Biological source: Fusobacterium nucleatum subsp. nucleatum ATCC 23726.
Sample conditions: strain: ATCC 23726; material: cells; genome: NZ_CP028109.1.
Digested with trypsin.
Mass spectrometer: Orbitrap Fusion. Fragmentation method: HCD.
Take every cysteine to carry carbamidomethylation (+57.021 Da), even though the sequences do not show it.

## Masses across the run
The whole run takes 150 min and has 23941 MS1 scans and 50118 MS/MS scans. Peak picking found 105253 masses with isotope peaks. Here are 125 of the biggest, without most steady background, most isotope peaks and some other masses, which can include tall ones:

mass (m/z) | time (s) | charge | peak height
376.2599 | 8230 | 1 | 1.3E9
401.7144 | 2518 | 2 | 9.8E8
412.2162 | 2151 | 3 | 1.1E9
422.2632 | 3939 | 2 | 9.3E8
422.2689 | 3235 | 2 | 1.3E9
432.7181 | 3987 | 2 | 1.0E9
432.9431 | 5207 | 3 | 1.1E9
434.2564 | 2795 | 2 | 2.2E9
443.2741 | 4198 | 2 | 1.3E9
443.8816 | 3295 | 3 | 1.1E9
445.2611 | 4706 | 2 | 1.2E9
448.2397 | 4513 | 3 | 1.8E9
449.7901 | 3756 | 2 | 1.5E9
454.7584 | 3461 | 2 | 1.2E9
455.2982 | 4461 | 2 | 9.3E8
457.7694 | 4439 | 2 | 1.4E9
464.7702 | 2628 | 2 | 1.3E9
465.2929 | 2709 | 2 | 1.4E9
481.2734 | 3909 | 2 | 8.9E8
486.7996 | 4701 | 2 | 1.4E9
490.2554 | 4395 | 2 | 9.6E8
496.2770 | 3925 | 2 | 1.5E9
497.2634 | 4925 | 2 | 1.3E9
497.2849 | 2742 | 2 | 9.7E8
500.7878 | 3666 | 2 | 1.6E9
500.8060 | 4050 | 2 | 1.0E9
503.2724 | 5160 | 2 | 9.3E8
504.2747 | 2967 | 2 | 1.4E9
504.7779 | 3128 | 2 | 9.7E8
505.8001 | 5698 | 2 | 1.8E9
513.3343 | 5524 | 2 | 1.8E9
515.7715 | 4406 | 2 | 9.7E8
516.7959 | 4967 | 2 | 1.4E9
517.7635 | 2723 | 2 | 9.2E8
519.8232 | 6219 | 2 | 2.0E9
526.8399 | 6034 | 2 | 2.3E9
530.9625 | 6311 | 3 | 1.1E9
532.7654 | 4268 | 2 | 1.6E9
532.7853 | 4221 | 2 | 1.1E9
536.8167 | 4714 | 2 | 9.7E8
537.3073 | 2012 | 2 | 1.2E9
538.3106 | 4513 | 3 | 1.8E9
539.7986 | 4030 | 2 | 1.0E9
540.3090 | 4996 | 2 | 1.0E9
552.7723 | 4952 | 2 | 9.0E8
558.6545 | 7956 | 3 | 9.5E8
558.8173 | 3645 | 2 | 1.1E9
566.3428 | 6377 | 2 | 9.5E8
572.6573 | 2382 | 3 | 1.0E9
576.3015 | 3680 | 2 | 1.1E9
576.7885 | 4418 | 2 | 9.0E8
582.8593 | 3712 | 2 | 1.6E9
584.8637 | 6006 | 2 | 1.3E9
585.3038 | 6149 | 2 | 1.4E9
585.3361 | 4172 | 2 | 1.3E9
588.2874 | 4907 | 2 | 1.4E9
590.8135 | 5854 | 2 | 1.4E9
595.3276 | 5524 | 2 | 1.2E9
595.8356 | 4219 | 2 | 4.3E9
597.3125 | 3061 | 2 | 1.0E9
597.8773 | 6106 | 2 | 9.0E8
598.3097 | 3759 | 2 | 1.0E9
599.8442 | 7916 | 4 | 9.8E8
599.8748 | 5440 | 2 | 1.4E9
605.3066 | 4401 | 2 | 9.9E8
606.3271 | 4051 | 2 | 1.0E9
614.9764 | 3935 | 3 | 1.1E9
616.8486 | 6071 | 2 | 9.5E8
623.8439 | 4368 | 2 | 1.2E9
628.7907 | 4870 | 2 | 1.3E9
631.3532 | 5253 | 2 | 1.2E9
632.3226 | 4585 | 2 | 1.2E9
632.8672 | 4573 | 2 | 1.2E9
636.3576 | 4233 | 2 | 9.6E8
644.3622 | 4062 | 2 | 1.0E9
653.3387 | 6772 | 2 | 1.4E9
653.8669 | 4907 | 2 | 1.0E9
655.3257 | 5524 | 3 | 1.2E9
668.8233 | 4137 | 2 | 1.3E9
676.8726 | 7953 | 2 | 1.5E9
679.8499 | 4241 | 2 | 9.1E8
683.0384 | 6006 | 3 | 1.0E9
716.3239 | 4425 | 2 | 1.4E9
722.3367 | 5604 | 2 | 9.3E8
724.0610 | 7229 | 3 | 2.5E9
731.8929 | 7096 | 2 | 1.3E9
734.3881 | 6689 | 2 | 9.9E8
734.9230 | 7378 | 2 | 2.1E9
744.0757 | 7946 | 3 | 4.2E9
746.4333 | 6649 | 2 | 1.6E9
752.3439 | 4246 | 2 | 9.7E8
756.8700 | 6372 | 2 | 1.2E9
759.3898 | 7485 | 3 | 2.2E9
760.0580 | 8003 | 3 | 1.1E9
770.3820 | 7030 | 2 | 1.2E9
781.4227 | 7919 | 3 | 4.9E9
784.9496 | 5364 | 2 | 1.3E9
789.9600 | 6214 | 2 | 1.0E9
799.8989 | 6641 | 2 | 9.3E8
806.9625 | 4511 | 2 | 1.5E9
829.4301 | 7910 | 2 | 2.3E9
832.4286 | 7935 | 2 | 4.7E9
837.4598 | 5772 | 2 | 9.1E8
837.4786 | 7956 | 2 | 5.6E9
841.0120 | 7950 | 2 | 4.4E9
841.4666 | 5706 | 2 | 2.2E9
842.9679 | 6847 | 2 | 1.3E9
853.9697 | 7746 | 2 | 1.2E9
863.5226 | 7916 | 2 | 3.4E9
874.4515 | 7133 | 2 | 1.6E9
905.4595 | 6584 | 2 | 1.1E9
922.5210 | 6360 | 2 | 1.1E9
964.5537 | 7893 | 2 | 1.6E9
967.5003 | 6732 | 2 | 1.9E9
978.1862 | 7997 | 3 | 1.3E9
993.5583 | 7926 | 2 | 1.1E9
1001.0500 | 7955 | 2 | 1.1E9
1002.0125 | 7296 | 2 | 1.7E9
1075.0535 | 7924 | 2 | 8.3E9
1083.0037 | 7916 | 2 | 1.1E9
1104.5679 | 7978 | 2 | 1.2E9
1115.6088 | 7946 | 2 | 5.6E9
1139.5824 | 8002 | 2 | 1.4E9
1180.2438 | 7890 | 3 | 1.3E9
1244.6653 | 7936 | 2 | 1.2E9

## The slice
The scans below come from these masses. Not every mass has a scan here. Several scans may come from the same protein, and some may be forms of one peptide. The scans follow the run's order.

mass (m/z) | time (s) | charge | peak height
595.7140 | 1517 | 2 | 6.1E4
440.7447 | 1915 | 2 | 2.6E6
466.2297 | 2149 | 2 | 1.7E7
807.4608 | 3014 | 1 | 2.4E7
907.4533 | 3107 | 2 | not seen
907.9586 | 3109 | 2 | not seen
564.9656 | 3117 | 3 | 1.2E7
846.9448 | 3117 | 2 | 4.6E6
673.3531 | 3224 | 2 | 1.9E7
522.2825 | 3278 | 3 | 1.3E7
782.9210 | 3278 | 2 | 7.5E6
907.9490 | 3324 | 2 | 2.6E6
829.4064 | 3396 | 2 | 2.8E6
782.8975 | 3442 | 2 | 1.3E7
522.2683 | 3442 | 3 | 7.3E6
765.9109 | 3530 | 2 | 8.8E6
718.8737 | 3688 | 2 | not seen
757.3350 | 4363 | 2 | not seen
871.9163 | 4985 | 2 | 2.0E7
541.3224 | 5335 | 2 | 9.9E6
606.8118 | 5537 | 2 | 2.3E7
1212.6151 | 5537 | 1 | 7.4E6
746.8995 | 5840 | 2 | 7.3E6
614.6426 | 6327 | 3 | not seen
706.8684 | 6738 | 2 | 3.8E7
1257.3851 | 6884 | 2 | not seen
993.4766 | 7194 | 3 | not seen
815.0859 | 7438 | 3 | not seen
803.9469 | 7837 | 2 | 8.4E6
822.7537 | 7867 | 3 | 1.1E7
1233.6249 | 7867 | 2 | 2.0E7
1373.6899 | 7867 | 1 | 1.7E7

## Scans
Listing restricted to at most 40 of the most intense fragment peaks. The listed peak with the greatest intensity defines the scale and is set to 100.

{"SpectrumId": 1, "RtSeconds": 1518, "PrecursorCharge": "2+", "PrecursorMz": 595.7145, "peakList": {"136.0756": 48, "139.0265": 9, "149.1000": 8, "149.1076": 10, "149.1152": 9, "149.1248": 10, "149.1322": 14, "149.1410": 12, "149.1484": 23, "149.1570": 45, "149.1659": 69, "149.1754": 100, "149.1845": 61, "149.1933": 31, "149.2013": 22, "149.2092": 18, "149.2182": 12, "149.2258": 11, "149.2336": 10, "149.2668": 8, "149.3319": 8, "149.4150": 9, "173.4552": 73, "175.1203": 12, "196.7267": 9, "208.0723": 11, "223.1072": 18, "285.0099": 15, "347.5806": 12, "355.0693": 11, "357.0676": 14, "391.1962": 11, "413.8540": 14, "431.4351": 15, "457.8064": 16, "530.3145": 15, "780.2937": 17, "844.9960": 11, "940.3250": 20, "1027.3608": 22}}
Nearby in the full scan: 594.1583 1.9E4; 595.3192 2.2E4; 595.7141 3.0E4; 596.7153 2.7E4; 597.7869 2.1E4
Top hit: YSCDCNSER
Estimated probability: 90%
Protein: Chaperonin HslO (hslO, D5RF94)
Fragment annotation: y1 175.1203 | y3 391.1962 | y6 780.2937 | y7 940.3250 | y8 1027.3608 | a2 223.1072 | immonium Y 136.0756

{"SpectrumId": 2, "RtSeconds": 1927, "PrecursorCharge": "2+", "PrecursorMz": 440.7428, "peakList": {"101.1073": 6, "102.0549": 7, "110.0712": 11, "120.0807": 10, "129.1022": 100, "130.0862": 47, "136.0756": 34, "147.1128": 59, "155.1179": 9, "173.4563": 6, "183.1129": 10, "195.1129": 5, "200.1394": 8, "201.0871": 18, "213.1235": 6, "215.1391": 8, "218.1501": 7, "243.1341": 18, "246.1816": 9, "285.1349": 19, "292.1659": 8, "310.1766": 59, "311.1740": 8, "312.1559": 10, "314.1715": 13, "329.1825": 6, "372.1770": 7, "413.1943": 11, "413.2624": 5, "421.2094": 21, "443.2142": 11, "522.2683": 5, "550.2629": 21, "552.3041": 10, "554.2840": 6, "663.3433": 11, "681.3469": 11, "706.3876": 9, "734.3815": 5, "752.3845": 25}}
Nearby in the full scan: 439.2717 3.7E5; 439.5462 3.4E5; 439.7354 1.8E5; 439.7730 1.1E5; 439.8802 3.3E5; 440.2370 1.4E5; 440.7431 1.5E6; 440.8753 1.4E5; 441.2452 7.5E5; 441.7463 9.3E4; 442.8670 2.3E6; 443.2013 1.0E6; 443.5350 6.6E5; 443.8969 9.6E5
Top hit: KAEIEYK
Estimated probability: 99%
Protein: ATP-dependent Clp protease ATP-binding subunit ClpX (clpX, Q8RHJ9)
Fragment annotation: y1 147.1128 | y2 310.1766 | y4 552.3041 | y5 681.3469 | y6 752.3845 | b2 200.1394 | b3 329.1825 | y1-18 129.1022 | y1-17 130.0862 | y2-18 292.1659 | y3-18 421.2094 | b2-17 183.1129 | b3-18 311.1740 | b3-17 312.1559 | b4-17^2+ 213.1235 | b5-17 554.2840 | a1 101.1073 | int(AE) 201.0871 | int(EI-28) 215.1391 | int(EI) 243.1341 | int(AEI) 314.1715 | int(EIE) 372.1770 | int(AEIE) 443.2142 | immonium E 102.0549 | immonium Y 136.0756

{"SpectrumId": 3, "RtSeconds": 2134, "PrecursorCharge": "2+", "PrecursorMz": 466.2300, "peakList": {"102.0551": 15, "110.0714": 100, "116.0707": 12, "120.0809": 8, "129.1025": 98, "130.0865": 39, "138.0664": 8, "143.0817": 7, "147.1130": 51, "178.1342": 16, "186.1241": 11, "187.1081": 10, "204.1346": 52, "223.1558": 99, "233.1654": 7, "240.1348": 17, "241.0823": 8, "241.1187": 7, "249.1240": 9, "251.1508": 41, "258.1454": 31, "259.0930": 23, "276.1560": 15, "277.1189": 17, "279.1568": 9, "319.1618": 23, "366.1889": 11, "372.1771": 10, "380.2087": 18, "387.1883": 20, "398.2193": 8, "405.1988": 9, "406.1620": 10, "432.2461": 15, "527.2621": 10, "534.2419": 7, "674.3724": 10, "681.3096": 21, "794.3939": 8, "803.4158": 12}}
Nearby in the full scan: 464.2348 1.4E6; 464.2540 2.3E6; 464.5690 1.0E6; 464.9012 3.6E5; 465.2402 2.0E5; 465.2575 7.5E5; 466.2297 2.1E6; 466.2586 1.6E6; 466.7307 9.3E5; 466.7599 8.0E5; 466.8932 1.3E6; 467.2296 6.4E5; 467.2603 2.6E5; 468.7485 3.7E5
Top hit: HIFEEEK
Estimated probability: 99%
Protein: Chaperonin HslO (hslO, D5RF94)
Fragment annotation: y1 147.1130 | y2 276.1560 | y3 405.1988 | y4 534.2419 | y5 681.3096 | y6 794.3939 | b2 251.1508 | b3 398.2193 | b4 527.2621 | y1-18 129.1025 | y1-17 130.0865 | y2-18 258.1454 | y3-18 387.1883 | b3-18 380.2087 | a2 223.1558 | int(EE-18) 241.0823 | int(FE-28) 249.1240 | int(EE) 259.0930 | int(FE) 277.1189 | int(FEE) 406.1620 | immonium E 102.0551 | immonium H 110.0714 | immonium F 120.0809

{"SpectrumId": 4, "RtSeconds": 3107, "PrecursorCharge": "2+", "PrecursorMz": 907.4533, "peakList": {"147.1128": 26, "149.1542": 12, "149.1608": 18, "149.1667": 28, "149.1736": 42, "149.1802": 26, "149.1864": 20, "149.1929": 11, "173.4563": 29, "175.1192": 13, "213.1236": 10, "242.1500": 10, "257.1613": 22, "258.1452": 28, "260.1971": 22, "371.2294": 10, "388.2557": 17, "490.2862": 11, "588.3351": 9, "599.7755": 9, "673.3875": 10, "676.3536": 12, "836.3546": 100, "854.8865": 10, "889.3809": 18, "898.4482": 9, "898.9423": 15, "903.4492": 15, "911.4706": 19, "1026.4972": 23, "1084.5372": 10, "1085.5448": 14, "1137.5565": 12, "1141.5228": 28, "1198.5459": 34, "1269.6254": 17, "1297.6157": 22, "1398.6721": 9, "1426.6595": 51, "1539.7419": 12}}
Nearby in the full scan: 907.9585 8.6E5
Top hit: RILNNGQDDDGVELQK
Estimated probability: 99%
Protein: ATP-dependent Clp protease ATP-binding subunit ClpX (clpX, Q8RHJ9)
Fragment annotation: y1 147.1128 | y3 388.2557 | y6 673.3875 | y8 903.4492 | b8 911.4706 | b9 1026.4972 | b10 1141.5228 | b11 1198.5459 | b11^2+ 599.7755 | b12 1297.6157 | b13 1426.6595 | b14 1539.7419 | y2-18 257.1613 | y2-17 258.1452 | y3-17 371.2294 | a12 1269.6254 | precursor-18^2+ 898.4482 | precursor-17^2+ 898.9423 | int(LQ) 242.1500

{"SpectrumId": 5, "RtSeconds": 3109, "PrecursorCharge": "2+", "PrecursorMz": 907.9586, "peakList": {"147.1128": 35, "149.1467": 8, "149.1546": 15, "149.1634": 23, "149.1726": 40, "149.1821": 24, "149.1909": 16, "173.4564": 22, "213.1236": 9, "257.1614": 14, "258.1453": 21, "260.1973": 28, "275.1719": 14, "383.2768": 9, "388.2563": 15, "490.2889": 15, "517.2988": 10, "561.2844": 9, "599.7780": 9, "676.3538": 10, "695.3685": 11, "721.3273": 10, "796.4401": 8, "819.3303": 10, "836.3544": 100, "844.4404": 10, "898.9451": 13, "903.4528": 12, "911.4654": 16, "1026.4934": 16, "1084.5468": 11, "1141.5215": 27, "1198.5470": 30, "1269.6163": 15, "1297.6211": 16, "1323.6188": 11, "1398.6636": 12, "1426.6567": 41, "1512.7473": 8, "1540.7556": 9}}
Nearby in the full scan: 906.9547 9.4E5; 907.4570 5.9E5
Top hit: RILNNGQDDDGVELQK with an M+1 precursor
Estimated probability: 99%
Protein: ATP-dependent Clp protease ATP-binding subunit ClpX (clpX, Q8RHJ9)
Fragment annotation: y1 147.1128 | y2 275.1719 | y3 388.2563 | y4 517.2988 | y8 903.4528 | b3 383.2768 | b7 796.4401 | b8 911.4654 | b9 1026.4934 | b10 1141.5215 | b11 1198.5470 | b11^2+ 599.7780 | b12 1297.6211 | b13 1426.6567 | y2-18 257.1614 | y2-17 258.1453 | a12 1269.6163 | a13 1398.6636 | precursor-17^2+ 898.9451

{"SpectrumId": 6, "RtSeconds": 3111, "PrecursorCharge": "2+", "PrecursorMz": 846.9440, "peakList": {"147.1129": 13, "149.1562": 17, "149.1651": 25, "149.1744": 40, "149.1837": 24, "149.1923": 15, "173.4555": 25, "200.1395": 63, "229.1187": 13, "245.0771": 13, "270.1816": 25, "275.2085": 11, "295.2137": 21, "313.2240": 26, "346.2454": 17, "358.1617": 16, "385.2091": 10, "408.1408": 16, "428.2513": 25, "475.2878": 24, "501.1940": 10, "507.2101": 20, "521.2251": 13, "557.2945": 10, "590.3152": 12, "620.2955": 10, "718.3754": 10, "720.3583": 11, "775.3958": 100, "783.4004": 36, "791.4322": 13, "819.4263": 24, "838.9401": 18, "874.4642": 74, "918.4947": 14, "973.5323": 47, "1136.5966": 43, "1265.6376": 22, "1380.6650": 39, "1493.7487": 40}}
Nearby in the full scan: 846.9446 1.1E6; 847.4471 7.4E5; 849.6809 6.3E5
Top hit: AKLDEYVVGQDEAKK
Estimated probability: 99%
Protein: ATP-dependent Clp protease ATP-binding subunit ClpX (clpX, Q8RHJ9)
Fragment annotation: y1 147.1129 | y2 275.2085 | y3 346.2454 | y4 475.2878 | y5 590.3152 | y6 718.3754 | y7 775.3958 | y8 874.4642 | y9 973.5323 | y10 1136.5966 | y11 1265.6376 | y12 1380.6650 | y13 1493.7487 | b2 200.1395 | b3 313.2240 | b4 428.2513 | b5 557.2945 | b6 720.3583 | b7 819.4263 | b8 918.4947 | b3-18 295.2137 | a7 791.4322 | int(LD) 229.1187 | int(DE) 245.0771 | int(LDE) 358.1617 | int(DEY) 408.1408 | int(DEYV) 507.2101 | int(LDEY) 521.2251

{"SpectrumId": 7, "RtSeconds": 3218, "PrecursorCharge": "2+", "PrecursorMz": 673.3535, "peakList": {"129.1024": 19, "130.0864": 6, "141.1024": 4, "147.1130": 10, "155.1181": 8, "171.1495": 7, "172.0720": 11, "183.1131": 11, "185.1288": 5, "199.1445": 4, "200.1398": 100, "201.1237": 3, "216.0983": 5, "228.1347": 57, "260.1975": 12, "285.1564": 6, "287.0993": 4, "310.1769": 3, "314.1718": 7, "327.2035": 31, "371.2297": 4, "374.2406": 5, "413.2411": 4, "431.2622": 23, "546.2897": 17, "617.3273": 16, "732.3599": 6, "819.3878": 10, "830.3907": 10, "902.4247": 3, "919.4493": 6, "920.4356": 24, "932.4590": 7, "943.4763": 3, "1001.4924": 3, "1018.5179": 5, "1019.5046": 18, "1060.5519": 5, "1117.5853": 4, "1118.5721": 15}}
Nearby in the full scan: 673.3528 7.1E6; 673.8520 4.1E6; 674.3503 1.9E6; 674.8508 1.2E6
Top hit: NIVVTSDAN[+0.9840]GNIK
Estimated probability: 99%
Protein: Chaperonin HslO (hslO, D5RF94)
Fragment annotation: y1 147.1130 | y2 260.1975 | y3 374.2406 | y4 431.2622 | y5 546.2897 | y6 617.3273 | y7 732.3599 | y8 819.3878 | y9 920.4356 | y10 1019.5046 | y11 1118.5721 | b2 228.1347 | b3 327.2035 | y1-18 129.1024 | y1-17 130.0864 | y9-18 902.4247 | y10-18 1001.4924 | b3-17 310.1769 | a2 200.1398 | int(VV-28) 171.1495 | int(GN) 172.0720 | int(VT-18) 183.1131 | int(VV) 199.1445 | int(VT) 201.1237 | int(GNI) 285.1564 | int(N[+0.9840]GN) 287.0993

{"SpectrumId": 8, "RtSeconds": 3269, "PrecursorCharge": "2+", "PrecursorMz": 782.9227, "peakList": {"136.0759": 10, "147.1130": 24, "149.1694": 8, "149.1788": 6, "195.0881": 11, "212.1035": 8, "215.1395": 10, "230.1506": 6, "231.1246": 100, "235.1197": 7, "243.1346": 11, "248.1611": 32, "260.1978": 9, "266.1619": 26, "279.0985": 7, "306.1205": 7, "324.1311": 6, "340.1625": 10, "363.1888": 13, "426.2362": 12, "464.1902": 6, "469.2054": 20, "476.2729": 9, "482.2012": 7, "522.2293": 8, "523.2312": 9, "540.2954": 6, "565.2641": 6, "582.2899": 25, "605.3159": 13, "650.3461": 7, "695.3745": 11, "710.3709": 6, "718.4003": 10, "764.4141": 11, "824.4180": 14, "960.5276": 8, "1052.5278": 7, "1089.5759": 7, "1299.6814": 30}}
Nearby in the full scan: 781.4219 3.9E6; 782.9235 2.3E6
Top hit: KHPNQELIEIDTK
Estimated probability: 99%
Protein: ATP-dependent Clp protease ATP-binding subunit ClpX (clpX, Q8RHJ9)
Fragment annotation: y1 147.1130 | y2 248.1611 | y3 363.1888 | y4 476.2729 | y6 718.4003 | y11 1299.6814 | y11^2+ 650.3461 | b2 266.1619 | b5 605.3159 | b8 960.5276 | b9 1089.5759 | y2-18 230.1506 | int(PNQ) 340.1625 | int(PNQE) 469.2054 | int(PNQEL) 582.2899 | int(PNQELI) 695.3745

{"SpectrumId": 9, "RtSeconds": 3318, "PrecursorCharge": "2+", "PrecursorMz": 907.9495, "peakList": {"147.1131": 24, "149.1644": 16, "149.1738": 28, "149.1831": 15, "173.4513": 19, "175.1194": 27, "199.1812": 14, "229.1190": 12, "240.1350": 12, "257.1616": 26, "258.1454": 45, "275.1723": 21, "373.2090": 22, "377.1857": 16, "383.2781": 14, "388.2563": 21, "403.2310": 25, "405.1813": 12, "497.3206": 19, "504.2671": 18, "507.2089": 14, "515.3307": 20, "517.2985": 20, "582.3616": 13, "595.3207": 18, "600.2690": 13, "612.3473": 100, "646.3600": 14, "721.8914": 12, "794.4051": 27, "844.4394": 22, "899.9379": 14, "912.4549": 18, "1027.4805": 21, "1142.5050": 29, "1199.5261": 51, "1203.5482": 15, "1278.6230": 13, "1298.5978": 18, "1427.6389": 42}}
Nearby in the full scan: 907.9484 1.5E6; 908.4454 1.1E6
Against scan 4, this peptide measures about 0.99 Da heavier. Shared peaks include that scan's y1 and y3. Shifted by that mass, divided by the ion's charge: scan 4's b8 to 912.4549, b9 to 1027.4805, b10 to 1142.5050, b11 to 1199.5261, b11^2+ to 600.2690.
Top hit: RILNN[+0.9840]GQDDDGVELQK
Estimated probability: 99%
Protein: ATP-dependent Clp protease ATP-binding subunit ClpX (clpX, Q8RHJ9)
Fragment annotation: y1 147.1131 | y2 275.1723 | y3 388.2563 | y4 517.2985 | y11 1203.5482 | b3 383.2781 | b4 497.3206 | b5 612.3473 | b8 912.4549 | b9 1027.4805 | b10 1142.5050 | b11 1199.5261 | b11^2+ 600.2690 | b12 1298.5978 | b13 1427.6389 | y2-18 257.1616 | y2-17 258.1454 | b5-17 595.3207 | int(VE) 229.1190

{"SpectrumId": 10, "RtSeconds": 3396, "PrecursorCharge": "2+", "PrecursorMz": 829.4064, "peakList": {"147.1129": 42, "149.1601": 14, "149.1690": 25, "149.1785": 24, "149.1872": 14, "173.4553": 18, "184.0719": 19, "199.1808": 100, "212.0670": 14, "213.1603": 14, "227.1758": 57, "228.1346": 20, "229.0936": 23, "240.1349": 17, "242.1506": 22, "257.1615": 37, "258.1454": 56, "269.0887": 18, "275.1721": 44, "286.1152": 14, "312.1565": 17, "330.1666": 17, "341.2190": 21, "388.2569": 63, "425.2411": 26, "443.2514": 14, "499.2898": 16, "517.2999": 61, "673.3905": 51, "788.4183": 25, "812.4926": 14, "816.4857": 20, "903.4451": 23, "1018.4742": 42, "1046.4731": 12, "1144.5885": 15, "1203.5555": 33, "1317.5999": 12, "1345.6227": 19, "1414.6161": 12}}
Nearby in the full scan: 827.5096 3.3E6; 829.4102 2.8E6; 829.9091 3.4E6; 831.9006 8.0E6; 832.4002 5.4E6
Against scan 4, the neutral mass is about 156.09 Da lighter. The peaks in common include scan 4's y1, y3, y6 and y8.
Top hit: ILNNGQDDDGVELQK
Estimated probability: 99%
Protein: ATP-dependent Clp protease ATP-binding subunit ClpX (clpX, Q8RHJ9)
Fragment annotation: y1 147.1129 | y2 275.1721 | y3 388.2569 | y4 517.2999 | y6 673.3905 | y7 788.4183 | y8 903.4451 | y9 1018.4742 | y11 1203.5555 | y12 1317.5999 | b2 227.1758 | b3 341.2190 | y2-18 257.1615 | y2-17 258.1454 | y4-18 499.2898 | y13-17 1414.6161 | a2 199.1808 | int(LN) 228.1346 | int(NN) 229.0936 | int(LQ) 242.1506 | int(NNG) 286.1152

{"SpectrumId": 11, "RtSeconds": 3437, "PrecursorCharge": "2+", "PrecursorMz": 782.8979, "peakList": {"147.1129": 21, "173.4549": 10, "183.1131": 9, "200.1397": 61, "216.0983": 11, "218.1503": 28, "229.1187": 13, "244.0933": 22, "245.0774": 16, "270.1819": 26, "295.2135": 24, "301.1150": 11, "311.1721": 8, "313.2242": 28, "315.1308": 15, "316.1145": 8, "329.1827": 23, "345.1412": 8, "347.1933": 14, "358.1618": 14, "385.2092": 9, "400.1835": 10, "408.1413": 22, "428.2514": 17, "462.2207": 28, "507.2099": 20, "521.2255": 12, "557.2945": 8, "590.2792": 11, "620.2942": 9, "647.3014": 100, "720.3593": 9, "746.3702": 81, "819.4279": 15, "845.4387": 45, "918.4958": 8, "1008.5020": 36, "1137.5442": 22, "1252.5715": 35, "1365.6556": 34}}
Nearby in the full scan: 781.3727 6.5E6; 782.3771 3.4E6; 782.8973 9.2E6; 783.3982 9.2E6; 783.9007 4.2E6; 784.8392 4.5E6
Compared with scan 6, the neutral mass is about 128.09 Da lighter. Recurring here: that scan's b2, b3, b4, b5, b6, b7, b8 and y1. Moved by the same mass: that scan's y3 to 218.1503 (y2 here), y4 to 347.1933 (y3 here), y5 to 462.2207 (y4 here), y6 to 590.2792 (y5 here), y7 to 647.3014 (y6 here).
Top hit: AKLDEYVVGQDEAK
Estimated probability: 99%
Protein: ATP-dependent Clp protease ATP-binding subunit ClpX (clpX, Q8RHJ9)
Fragment annotation: y1 147.1129 | y2 218.1503 | y3 347.1933 | y4 462.2207 | y5 590.2792 | y6 647.3014 | y7 746.3702 | y8 845.4387 | y9 1008.5020 | y10 1137.5442 | y11 1252.5715 | y12 1365.6556 | b2 200.1397 | b3 313.2242 | b4 428.2514 | b5 557.2945 | b6 720.3593 | b7 819.4279 | b8 918.4958 | y3-18 329.1827 | b2-17 183.1131 | b3-18 295.2135 | int(QD-28) 216.0983 | int(LD) 229.1187 | int(QD) 244.0933 | int(DE) 245.0774 | int(GQD) 301.1150 | int(DEA) 316.1145 | int(LDE) 358.1618 | int(VGQD) 400.1835 | int(DEY) 408.1413 | int(DEYV) 507.2099 | int(LDEY) 521.2255

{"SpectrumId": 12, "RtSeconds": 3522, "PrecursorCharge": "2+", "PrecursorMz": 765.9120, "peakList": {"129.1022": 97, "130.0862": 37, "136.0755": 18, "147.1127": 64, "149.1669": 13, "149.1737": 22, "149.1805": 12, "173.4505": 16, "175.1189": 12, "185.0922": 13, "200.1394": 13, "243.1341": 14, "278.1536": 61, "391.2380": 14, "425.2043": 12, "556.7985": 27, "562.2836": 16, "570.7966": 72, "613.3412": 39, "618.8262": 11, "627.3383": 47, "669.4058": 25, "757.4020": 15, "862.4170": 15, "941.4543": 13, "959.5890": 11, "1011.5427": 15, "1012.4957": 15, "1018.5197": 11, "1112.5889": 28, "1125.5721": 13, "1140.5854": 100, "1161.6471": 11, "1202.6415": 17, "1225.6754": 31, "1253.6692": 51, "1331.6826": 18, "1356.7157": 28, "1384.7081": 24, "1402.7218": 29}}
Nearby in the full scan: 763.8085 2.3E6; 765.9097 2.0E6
Top hit: KAEAIRPMNELMK
Estimated probability: 99%
Protein: Chaperonin HslO (hslO, D5RF94)
Fragment annotation: y1 147.1127 | y2 278.1536 | y3 391.2380 | y7 862.4170 | y8 1018.5197 | y10 1202.6415 | y11 1331.6826 | y12 1402.7218 | b2 200.1394 | b6 669.4058 | b9 1011.5427 | b10 1140.5854 | b10^2+ 570.7966 | b11 1253.6692 | b11^2+ 627.3383 | b12 1384.7081 | y1-18 129.1022 | y1-17 130.0862 | b10-17^2+ 562.2836 | b11-17^2+ 618.8262 | a10 1112.5889 | a11 1225.6754 | a12 1356.7157 | precursor-17^2+ 757.4020 | int(EL) 243.1341

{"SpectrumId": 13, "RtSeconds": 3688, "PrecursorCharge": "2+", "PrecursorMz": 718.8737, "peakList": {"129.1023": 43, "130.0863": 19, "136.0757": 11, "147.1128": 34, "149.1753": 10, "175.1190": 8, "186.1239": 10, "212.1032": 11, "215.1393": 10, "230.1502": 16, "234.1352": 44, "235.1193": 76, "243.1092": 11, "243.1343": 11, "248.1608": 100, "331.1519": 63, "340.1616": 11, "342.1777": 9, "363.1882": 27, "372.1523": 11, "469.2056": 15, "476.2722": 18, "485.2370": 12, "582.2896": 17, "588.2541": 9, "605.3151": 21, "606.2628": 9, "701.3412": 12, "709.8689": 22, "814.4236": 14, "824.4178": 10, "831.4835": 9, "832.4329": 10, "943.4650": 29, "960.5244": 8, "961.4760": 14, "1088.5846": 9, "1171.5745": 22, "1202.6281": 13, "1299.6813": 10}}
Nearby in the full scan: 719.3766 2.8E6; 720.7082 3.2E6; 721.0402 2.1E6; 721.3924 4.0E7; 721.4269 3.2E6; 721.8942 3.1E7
Compared with scan 8, this peptide measures about 128.10 Da lighter. The peaks in common include that scan's y1, y2, y3, y4 and y11. Moved by the same mass: that scan's b8 to 832.4329 (b7 here), b9 to 961.4760 (b8 here).
Top hit: HPNQELIEIDTK
Estimated probability: 99%
Protein: ATP-dependent Clp protease ATP-binding subunit ClpX (clpX, Q8RHJ9)
Fragment annotation: y1 147.1128 | y2 248.1608 | y3 363.1882 | y4 476.2722 | y5 605.3151 | y7 831.4835 | y8 960.5244 | y9 1088.5846 | y10 1202.6281 | y11 1299.6813 | b2 235.1193 | b5 606.2628 | b7 832.4329 | b8 961.4760 | y1-18 129.1023 | y1-17 130.0863 | y2-18 230.1502 | b3-18 331.1519 | b5-18 588.2541 | b6-18 701.3412 | b7-18 814.4236 | b8-18 943.4650 | b10-18 1171.5745 | precursor-18^2+ 709.8689 | int(PN) 212.1032 | int(EL-28) 215.1393 | int(NQ) 243.1092 | int(EL) 243.1343 | int(PNQ) 340.1616 | int(NQE) 372.1523 | int(PNQE) 469.2056 | int(NQEL) 485.2370 | int(PNQEL) 582.2896

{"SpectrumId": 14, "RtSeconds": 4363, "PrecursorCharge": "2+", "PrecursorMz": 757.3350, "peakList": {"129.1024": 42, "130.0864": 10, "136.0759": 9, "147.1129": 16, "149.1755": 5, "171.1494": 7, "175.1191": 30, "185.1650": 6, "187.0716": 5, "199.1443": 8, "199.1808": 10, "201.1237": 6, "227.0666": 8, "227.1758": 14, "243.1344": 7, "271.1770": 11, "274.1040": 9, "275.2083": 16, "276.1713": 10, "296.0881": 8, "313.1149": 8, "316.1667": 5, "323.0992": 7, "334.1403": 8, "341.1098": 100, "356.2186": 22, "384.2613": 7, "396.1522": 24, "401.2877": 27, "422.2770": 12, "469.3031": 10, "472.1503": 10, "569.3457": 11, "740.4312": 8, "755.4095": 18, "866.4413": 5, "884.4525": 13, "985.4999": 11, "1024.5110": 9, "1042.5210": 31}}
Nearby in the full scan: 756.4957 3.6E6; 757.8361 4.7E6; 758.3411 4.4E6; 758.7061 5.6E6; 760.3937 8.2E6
Top hit: [-17.0265]-QDNMGTEGEFFKK
Estimated probability: 99%
Protein: ATP-dependent Clp protease ATP-binding subunit ClpX (clpX, Q8RHJ9)
Fragment annotation: y1 147.1129 | y2 275.2083 | y3 422.2770 | y4 569.3457 | y6 755.4095 | y7 884.4525 | y8 985.4999 | y9 1042.5210 | b2 227.0666 | b3 341.1098 | b4 472.1503 | y1-18 129.1024 | y1-17 130.0864 | y7-18 866.4413 | y9-18 1024.5110 | b3-18 323.0992 | a3 313.1149 | int(EG) 187.0716 | int(FK) 276.1713 | int(GEF) 334.1403

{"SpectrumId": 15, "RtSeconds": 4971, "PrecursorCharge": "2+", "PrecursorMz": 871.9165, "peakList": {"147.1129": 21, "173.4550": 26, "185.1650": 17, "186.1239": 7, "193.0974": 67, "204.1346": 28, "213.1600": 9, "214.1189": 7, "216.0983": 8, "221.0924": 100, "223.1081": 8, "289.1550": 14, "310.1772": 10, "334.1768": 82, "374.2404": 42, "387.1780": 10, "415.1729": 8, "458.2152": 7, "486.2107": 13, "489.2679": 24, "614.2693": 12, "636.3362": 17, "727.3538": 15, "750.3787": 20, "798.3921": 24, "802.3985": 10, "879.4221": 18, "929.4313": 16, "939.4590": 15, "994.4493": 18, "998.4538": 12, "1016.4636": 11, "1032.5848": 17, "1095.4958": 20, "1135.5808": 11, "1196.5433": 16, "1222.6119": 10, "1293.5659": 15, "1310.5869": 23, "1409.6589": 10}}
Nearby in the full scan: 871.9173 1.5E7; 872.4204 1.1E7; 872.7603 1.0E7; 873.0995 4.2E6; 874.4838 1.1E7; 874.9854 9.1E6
Top hit: GYLVNTTDENFDGLGK
Estimated probability: 99%
Protein: Chaperonin HslO (hslO, D5RF94)
Fragment annotation: y1 147.1129 | y2 204.1346 | y4 374.2404 | y5 489.2679 | y6 636.3362 | y7 750.3787 | y8 879.4221 | y9 994.4493 | y10 1095.4958 | y11 1196.5433 | y12 1310.5869 | y13 1409.6589 | b2 221.0924 | b3 334.1768 | y2-18 186.1239 | y12-17 1293.5659 | a2 193.0974 | int(LV-28) 185.1650 | int(LV) 213.1600 | int(VN) 214.1189 | int(NT) 216.0983
Likely also present: YGGHAQLAMSYTISPVHTVEYYK (3+), giving y2 310.1772 | b4 415.1729 | b5 486.2107 | b6 614.2693 | b7 727.3538 | b8 798.3921 | y6 802.3985 | b9 929.4313 | y7 939.4590 | b10 1016.4636 | y9 1135.5808 | y10 1222.6119

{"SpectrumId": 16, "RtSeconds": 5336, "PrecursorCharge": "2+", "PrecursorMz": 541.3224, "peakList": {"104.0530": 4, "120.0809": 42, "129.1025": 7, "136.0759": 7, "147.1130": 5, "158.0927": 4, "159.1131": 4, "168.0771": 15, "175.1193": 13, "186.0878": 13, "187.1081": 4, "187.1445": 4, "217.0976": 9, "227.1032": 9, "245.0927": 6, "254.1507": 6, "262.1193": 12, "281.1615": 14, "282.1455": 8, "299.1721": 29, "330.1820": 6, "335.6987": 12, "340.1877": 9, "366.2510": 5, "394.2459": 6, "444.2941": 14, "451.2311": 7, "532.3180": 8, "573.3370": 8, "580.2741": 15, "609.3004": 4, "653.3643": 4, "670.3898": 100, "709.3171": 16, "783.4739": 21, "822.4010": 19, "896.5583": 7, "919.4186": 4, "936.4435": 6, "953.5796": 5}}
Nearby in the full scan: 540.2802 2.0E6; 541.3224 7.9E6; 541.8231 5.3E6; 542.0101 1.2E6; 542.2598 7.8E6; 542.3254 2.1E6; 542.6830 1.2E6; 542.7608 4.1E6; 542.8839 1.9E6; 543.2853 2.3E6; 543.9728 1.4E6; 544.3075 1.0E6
Top hit: QGIIPELVGR
Estimated probability: 99%
Protein: ATP-dependent Clp protease ATP-binding subunit ClpX (clpX, Q8RHJ9)
Fragment annotation: y1 175.1193 | y4 444.2941 | y5 573.3370 | y6 670.3898 | y6^2+ 335.6987 | y7 783.4739 | y8 896.5583 | y9 953.5796 | b2 186.0878 | b3 299.1721 | y6-17 653.3643 | b2-18 168.0771 | b3-18 281.1615 | b3-17 282.1455 | b4-18 394.2459 | a2 158.0927 | precursor-18^2+ 532.3180 | int(PE) 227.1032 | int(IPE) 340.1877
Likely also present: FNLEEFER (2+), giving b2 262.1193 | y3 451.2311 | y4 580.2741 | y5 709.3171 | y6 822.4010 | y7 936.4435

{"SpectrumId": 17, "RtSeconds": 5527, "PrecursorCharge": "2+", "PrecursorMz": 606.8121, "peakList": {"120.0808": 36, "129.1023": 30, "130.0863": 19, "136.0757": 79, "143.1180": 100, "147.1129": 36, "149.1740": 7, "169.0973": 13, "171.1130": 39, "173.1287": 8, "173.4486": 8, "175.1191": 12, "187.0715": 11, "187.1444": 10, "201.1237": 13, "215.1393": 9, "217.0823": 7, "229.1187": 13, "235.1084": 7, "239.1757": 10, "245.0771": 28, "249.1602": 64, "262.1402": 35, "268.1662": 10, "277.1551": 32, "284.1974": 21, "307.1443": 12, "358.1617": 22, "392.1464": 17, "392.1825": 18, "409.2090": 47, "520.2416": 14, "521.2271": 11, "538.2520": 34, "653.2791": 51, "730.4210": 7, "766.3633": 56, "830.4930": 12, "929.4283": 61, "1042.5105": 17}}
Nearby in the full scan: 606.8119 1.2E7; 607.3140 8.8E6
Top hit: GIIYIDEFDK
Estimated probability: 99%
Protein: ATP-dependent Clp protease ATP-binding subunit ClpX (clpX, Q8RHJ9)
Fragment annotation: y1 147.1129 | y2 262.1402 | y3 409.2090 | y4 538.2520 | y5 653.2791 | y6 766.3633 | y7 929.4283 | y8 1042.5105 | b2 171.1130 | b3 284.1974 | y1-18 129.1023 | y1-17 130.0863 | y3-17 392.1825 | y4-18 520.2416 | y4-17 521.2271 | a2 143.1180 | int(ID-28) 201.1237 | int(DE-28) 217.0823 | int(ID) 229.1187 | int(DE) 245.0771 | int(IY-28) 249.1602 | int(IY) 277.1551 | int(IDE) 358.1617 | int(DEF) 392.1464 | immonium F 120.0808 | immonium Y 136.0757

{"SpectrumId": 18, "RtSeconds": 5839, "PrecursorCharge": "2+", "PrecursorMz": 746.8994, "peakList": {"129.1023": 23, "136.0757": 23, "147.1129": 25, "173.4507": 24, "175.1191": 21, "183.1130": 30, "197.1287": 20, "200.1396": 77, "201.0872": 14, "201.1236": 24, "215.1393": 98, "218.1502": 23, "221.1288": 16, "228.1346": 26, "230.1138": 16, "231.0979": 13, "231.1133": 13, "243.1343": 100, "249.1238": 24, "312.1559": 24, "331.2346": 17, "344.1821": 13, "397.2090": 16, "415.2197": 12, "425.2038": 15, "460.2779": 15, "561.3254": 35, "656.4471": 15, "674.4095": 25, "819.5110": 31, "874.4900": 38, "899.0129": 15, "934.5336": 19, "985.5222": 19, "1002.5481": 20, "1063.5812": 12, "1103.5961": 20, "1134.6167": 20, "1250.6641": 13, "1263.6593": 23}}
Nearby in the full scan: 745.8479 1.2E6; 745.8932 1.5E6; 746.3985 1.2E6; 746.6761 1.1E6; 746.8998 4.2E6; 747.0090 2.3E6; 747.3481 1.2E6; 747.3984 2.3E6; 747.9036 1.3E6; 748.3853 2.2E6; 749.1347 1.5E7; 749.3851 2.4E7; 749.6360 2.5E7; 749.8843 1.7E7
Top hit: LEFTQEALTEIAK
Estimated probability: 99%
Protein: ATP-dependent Clp protease ATP-binding subunit ClpX (clpX, Q8RHJ9)
Fragment annotation: y1 147.1129 | y2 218.1502 | y3 331.2346 | y4 460.2779 | y5 561.3254 | y6 674.4095 | y8 874.4900 | y9 1002.5481 | y10 1103.5961 | y11 1250.6641 | b2 243.1343 | y1-18 129.1023 | y2-18 200.1396 | y2-17 201.1236 | y9-17 985.5222 | a2 215.1393 | int(EA) 201.0872 | int(FT-28) 221.1288 | int(TQ) 230.1138 | int(TE) 231.0979 | int(FT-18) 231.1133 | int(FT) 249.1238 | int(LTE) 344.1821 | int(EALT) 415.2197

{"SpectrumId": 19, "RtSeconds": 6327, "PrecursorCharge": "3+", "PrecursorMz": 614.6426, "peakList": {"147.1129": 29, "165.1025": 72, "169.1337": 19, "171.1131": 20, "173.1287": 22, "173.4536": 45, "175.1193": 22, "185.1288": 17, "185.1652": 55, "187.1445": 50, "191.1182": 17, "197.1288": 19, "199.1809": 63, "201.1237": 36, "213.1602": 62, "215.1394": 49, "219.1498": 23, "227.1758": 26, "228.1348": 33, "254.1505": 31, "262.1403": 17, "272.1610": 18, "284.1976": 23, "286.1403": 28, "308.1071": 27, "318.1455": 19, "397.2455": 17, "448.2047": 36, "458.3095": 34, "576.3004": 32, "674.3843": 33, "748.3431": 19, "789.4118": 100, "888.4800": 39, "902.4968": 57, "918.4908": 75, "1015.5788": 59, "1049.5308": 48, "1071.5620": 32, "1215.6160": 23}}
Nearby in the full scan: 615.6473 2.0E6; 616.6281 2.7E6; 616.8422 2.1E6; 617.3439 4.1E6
Top hit: FCTLASLMGATLKGEDK
Estimated probability: 90%
Protein: Chaperonin HslO (hslO, D5RF94)
Fragment annotation: y1 147.1129 | y2 262.1403 | y4 448.2047 | y5 576.3004 | y9 918.4908 | y10 1049.5308 | b2 308.1071
Likely also present: VLLIDTDIGLR (2+), giving y1 175.1193 | b2 213.1602 | y4 458.3095 | y6 674.3843 | y7 789.4118 | y8 902.4968 | y9 1015.5788

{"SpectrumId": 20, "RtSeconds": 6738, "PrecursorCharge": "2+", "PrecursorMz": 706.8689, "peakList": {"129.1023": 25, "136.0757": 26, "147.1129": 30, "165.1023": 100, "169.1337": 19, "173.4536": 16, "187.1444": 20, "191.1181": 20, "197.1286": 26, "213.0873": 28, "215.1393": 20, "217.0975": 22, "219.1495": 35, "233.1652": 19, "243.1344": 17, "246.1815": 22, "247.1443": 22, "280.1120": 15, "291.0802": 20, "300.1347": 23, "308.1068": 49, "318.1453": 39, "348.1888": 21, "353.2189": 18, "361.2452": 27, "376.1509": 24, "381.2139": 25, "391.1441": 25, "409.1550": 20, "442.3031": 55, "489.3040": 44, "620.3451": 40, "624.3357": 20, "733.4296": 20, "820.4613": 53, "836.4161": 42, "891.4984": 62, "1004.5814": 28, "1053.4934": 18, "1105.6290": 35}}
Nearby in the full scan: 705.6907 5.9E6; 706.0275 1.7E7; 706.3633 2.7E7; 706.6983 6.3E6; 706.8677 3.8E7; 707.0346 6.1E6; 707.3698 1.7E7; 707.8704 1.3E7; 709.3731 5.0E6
Against scan 19, this peptide measures about 429.18 Da lighter. Shared peaks include that scan's b2 and y1. Moved by the same mass: scan 19's y9 to 489.3040 (y5 here), y10 to 620.3451 (y6 here).
Top hit: FCTLASLMGATLK
Estimated probability: 99%
Protein: Chaperonin HslO (hslO, D5RF94)
Fragment annotation: y1 147.1129 | y3 361.2452 | y5 489.3040 | y6 620.3451 | y7 733.4296 | y8 820.4613 | y9 891.4984 | y10 1004.5814 | y11 1105.6290 | b2 308.1068 | b3 409.1550 | y1-18 129.1023 | b3-18 391.1441 | a2 280.1120
Likely also present: KEGFGYELELIPDYLNSK (3+), giving y3 348.1888 | y5 624.3357 | y7 836.4161 | b9 1053.4934

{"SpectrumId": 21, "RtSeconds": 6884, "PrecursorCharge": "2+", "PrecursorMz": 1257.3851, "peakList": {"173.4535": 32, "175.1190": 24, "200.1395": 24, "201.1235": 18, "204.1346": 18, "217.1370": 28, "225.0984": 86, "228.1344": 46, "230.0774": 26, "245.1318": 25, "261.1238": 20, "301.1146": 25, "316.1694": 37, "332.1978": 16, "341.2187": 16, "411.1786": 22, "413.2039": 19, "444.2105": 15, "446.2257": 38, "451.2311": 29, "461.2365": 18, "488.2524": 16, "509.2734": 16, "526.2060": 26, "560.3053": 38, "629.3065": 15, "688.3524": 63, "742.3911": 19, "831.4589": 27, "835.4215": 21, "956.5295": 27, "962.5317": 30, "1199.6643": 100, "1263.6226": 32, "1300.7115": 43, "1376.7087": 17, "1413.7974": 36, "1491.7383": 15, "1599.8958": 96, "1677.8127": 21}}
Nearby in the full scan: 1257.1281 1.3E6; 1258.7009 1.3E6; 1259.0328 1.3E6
Top hit: none found

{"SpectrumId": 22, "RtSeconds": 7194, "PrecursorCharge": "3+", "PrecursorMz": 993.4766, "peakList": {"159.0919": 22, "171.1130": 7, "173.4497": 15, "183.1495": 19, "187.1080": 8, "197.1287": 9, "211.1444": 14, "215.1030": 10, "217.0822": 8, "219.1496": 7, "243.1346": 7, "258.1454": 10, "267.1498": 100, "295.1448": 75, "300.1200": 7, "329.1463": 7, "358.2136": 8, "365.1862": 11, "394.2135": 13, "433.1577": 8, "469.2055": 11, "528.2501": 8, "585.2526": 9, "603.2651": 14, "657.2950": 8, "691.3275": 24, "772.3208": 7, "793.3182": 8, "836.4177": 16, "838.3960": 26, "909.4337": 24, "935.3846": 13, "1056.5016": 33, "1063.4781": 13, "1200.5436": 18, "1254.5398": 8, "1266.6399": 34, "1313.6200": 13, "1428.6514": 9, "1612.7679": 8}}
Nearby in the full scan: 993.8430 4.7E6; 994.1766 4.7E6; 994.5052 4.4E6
Top hit: FFVADTTDVIQEALDIHKYDEYSMK
Estimated probability: 99%
Protein: Chaperonin HslO (hslO, D5RF94)
Fragment annotation: y3 365.1862 | y4 528.2501 | y5 657.2950 | y5^2+ 329.1463 | y6 772.3208 | y7 935.3846 | y8 1063.4781 | y9 1200.5436 | y10 1313.6200 | y11 1428.6514 | y13 1612.7679 | b2 295.1448 | b3 394.2135 | a2 267.1498 | int(VA) 171.1130 | int(DV-28) 187.1080 | int(DV) 215.1030 | int(DT) 217.0822 | int(DTTD) 433.1577

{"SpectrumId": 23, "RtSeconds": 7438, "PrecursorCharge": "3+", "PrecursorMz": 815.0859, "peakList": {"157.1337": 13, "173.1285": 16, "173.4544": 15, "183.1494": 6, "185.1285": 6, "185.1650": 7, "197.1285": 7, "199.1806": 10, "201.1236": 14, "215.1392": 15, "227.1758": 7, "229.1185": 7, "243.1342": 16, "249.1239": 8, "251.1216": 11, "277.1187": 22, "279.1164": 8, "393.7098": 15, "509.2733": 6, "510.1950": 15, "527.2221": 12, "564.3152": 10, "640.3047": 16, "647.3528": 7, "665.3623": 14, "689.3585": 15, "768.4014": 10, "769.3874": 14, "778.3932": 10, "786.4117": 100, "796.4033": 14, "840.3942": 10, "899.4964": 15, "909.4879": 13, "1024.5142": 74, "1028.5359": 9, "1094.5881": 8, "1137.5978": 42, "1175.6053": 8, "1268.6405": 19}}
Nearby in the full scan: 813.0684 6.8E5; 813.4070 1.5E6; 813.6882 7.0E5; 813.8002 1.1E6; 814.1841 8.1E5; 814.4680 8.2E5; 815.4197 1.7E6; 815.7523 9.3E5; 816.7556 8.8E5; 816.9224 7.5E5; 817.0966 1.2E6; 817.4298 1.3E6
Top hit: AIIEHTMLDIMFELPSNNNIK
Estimated probability: 99%
Protein: ATP-dependent Clp protease ATP-binding subunit ClpX (clpX, Q8RHJ9)
Fragment annotation: y6 689.3585 | y7 786.4117 | y7^2+ 393.7098 | y8 899.4964 | y9 1028.5359 | y10 1175.6053 | b2 185.1285 | b5 564.3152 | b6 665.3623 | b7 796.4033 | b8 909.4879 | b9 1024.5142 | b10 1137.5978 | b11 1268.6405 | y7-18 768.4014 | y7-17 769.3874 | b6-18 647.3528 | b7-18 778.3932 | a2 157.1337 | int(II-28) 199.1806 | int(LD-28) 201.1236 | int(IE-28) 215.1392 | int(II) 227.1758 | int(LD) 229.1185 | int(IE) 243.1342 | int(FE-28) 249.1239 | int(MF-28) 251.1216 | int(FE) 277.1187 | int(MF) 279.1164 | int(PSNNN) 527.2221 | int(PSNNNI) 640.3047

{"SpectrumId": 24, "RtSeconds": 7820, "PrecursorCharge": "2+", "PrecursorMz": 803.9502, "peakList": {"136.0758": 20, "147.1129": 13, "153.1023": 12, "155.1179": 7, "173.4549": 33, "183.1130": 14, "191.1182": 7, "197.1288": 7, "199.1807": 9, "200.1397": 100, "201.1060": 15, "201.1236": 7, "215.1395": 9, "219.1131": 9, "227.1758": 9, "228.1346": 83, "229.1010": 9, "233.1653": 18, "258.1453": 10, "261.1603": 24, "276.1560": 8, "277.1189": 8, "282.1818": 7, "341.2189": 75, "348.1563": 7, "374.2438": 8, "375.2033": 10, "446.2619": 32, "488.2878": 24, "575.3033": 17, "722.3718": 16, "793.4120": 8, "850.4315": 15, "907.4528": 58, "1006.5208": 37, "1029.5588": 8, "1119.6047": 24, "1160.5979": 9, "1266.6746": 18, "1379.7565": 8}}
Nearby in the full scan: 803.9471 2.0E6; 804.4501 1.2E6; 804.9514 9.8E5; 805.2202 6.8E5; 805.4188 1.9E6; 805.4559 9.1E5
Top hit: NILFIVGGAFEGLEK
Estimated probability: 99%
Protein: ATP-dependent Clp protease ATP-binding subunit ClpX (clpX, Q8RHJ9)
Fragment annotation: y1 147.1129 | y2 276.1560 | y4 446.2619 | y5 575.3033 | y6 722.3718 | y7 793.4120 | y8 850.4315 | y9 907.4528 | y10 1006.5208 | y11 1119.6047 | y12 1266.6746 | y13 1379.7565 | b2 228.1346 | b3 341.2189 | b4 488.2878 | y2-18 258.1453 | a2 200.1397 | int(AF-28) 191.1182 | int(IL-28) 199.1807 | int(AF) 219.1131 | int(IL) 227.1758 | int(LF-28) 233.1653 | int(LF) 261.1603 | int(FE) 277.1189 | int(AFE) 348.1563 | int(ILF) 374.2438

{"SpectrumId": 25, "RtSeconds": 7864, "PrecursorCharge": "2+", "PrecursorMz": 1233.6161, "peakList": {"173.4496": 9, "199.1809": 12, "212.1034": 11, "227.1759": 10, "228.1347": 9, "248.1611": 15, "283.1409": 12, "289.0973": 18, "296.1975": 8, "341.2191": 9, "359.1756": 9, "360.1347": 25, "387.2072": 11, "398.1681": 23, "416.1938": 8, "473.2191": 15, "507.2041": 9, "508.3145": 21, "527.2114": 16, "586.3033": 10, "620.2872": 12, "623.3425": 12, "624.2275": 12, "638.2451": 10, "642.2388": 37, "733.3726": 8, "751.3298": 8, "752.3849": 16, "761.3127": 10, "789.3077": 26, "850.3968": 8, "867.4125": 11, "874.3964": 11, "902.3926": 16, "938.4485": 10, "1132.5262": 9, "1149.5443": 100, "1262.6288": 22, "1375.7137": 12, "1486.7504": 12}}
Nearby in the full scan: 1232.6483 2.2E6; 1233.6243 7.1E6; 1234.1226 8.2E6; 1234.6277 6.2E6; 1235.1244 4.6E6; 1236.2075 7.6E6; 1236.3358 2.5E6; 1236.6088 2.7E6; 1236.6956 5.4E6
Top hit: ILCAGAFMVQLLPNADEDFITK
Estimated probability: 90%
Protein: Chaperonin HslO (hslO, D5RF94)
Fragment annotation: y2 248.1611 | y4 508.3145 | y5 623.3425 | y6 752.3849 | y7 867.4125 | y8 938.4485 | y10 1149.5443 | y11 1262.6288 | y12 1375.7137 | b2 227.1759 | b3 387.2072 | b6 586.3033 | b7 733.3726 | y10-17 1132.5262 | y13-17 1486.7504 | a2 199.1809 | int(PN) 212.1034 | int(VQ) 228.1347 | int(PNA) 283.1409 | int(CAG) 289.0973 | int(VQL) 341.2191 | int(MVQ) 359.1756 | int(CAGA) 360.1347 | int(PNAD) 398.1681 | int(PNADE) 527.2114 | int(PNADED) 642.2388

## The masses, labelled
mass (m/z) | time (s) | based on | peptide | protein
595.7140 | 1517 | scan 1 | YSCDCNSER | hslO
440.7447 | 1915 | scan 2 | KAEIEYK | clpX
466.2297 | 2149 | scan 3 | HIFEEEK | hslO
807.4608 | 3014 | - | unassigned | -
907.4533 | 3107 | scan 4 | RILNNGQDDDGVELQK | clpX
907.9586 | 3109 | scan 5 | RILNNGQDDDGVELQK with an M+1 precursor | clpX
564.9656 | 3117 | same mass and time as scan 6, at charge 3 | AKLDEYVVGQDEAKK | clpX
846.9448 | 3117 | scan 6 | AKLDEYVVGQDEAKK | clpX
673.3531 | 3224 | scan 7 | NIVVTSDAN[+0.9840]GNIK | hslO
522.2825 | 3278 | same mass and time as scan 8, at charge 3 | KHPNQELIEIDTK | clpX
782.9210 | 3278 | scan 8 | KHPNQELIEIDTK | clpX
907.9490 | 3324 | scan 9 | RILNN[+0.9840]GQDDDGVELQK | clpX
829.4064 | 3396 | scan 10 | ILNNGQDDDGVELQK | clpX
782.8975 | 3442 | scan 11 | AKLDEYVVGQDEAK | clpX
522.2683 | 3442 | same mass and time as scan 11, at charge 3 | AKLDEYVVGQDEAK | clpX
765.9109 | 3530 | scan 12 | KAEAIRPMNELMK | hslO
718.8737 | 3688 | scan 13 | HPNQELIEIDTK | clpX
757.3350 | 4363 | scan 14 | [-17.0265]-QDNMGTEGEFFKK | clpX
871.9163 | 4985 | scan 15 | GYLVNTTDENFDGLGK | hslO
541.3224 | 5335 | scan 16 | QGIIPELVGR | clpX
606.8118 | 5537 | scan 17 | GIIYIDEFDK | clpX
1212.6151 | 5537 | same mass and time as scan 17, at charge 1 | GIIYIDEFDK | clpX
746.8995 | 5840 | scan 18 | LEFTQEALTEIAK | clpX
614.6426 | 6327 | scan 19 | FCTLASLMGATLKGEDK | hslO
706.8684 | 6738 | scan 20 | FCTLASLMGATLK | hslO
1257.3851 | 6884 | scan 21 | unassigned | -
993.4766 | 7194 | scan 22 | FFVADTTDVIQEALDIHKYDEYSMK | hslO
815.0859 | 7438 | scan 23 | AIIEHTMLDIMFELPSNNNIK | clpX
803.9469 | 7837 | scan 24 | NILFIVGGAFEGLEK | clpX
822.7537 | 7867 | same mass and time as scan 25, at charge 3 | ILCAGAFMVQLLPNADEDFITK | hslO
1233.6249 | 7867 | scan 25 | ILCAGAFMVQLLPNADEDFITK | hslO
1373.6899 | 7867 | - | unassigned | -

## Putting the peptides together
- Scans 1, 3, 7, 12, 15, 19, 20, 22 and 25: 9 peptides of Chaperonin HslO (hslO, D5RF94). These scans cover residues 14-38, 43-59, 72-100, 156-177, 181-193, 230-238 and 253-259 of its 285 residues.
- Scans 2, 4, 5, 6, 8, 9, 10, 11, 13, 14, 16, 17, 18, 23 and 24: 13 peptides of ATP-dependent Clp protease ATP-binding subunit ClpX (clpX, Q8RHJ9). These scans cover residues 81-95, 107-122, 189-198, 239-266, 286-298, 307-316, 357-369, 383-403 and 417-423 of its 423 residues.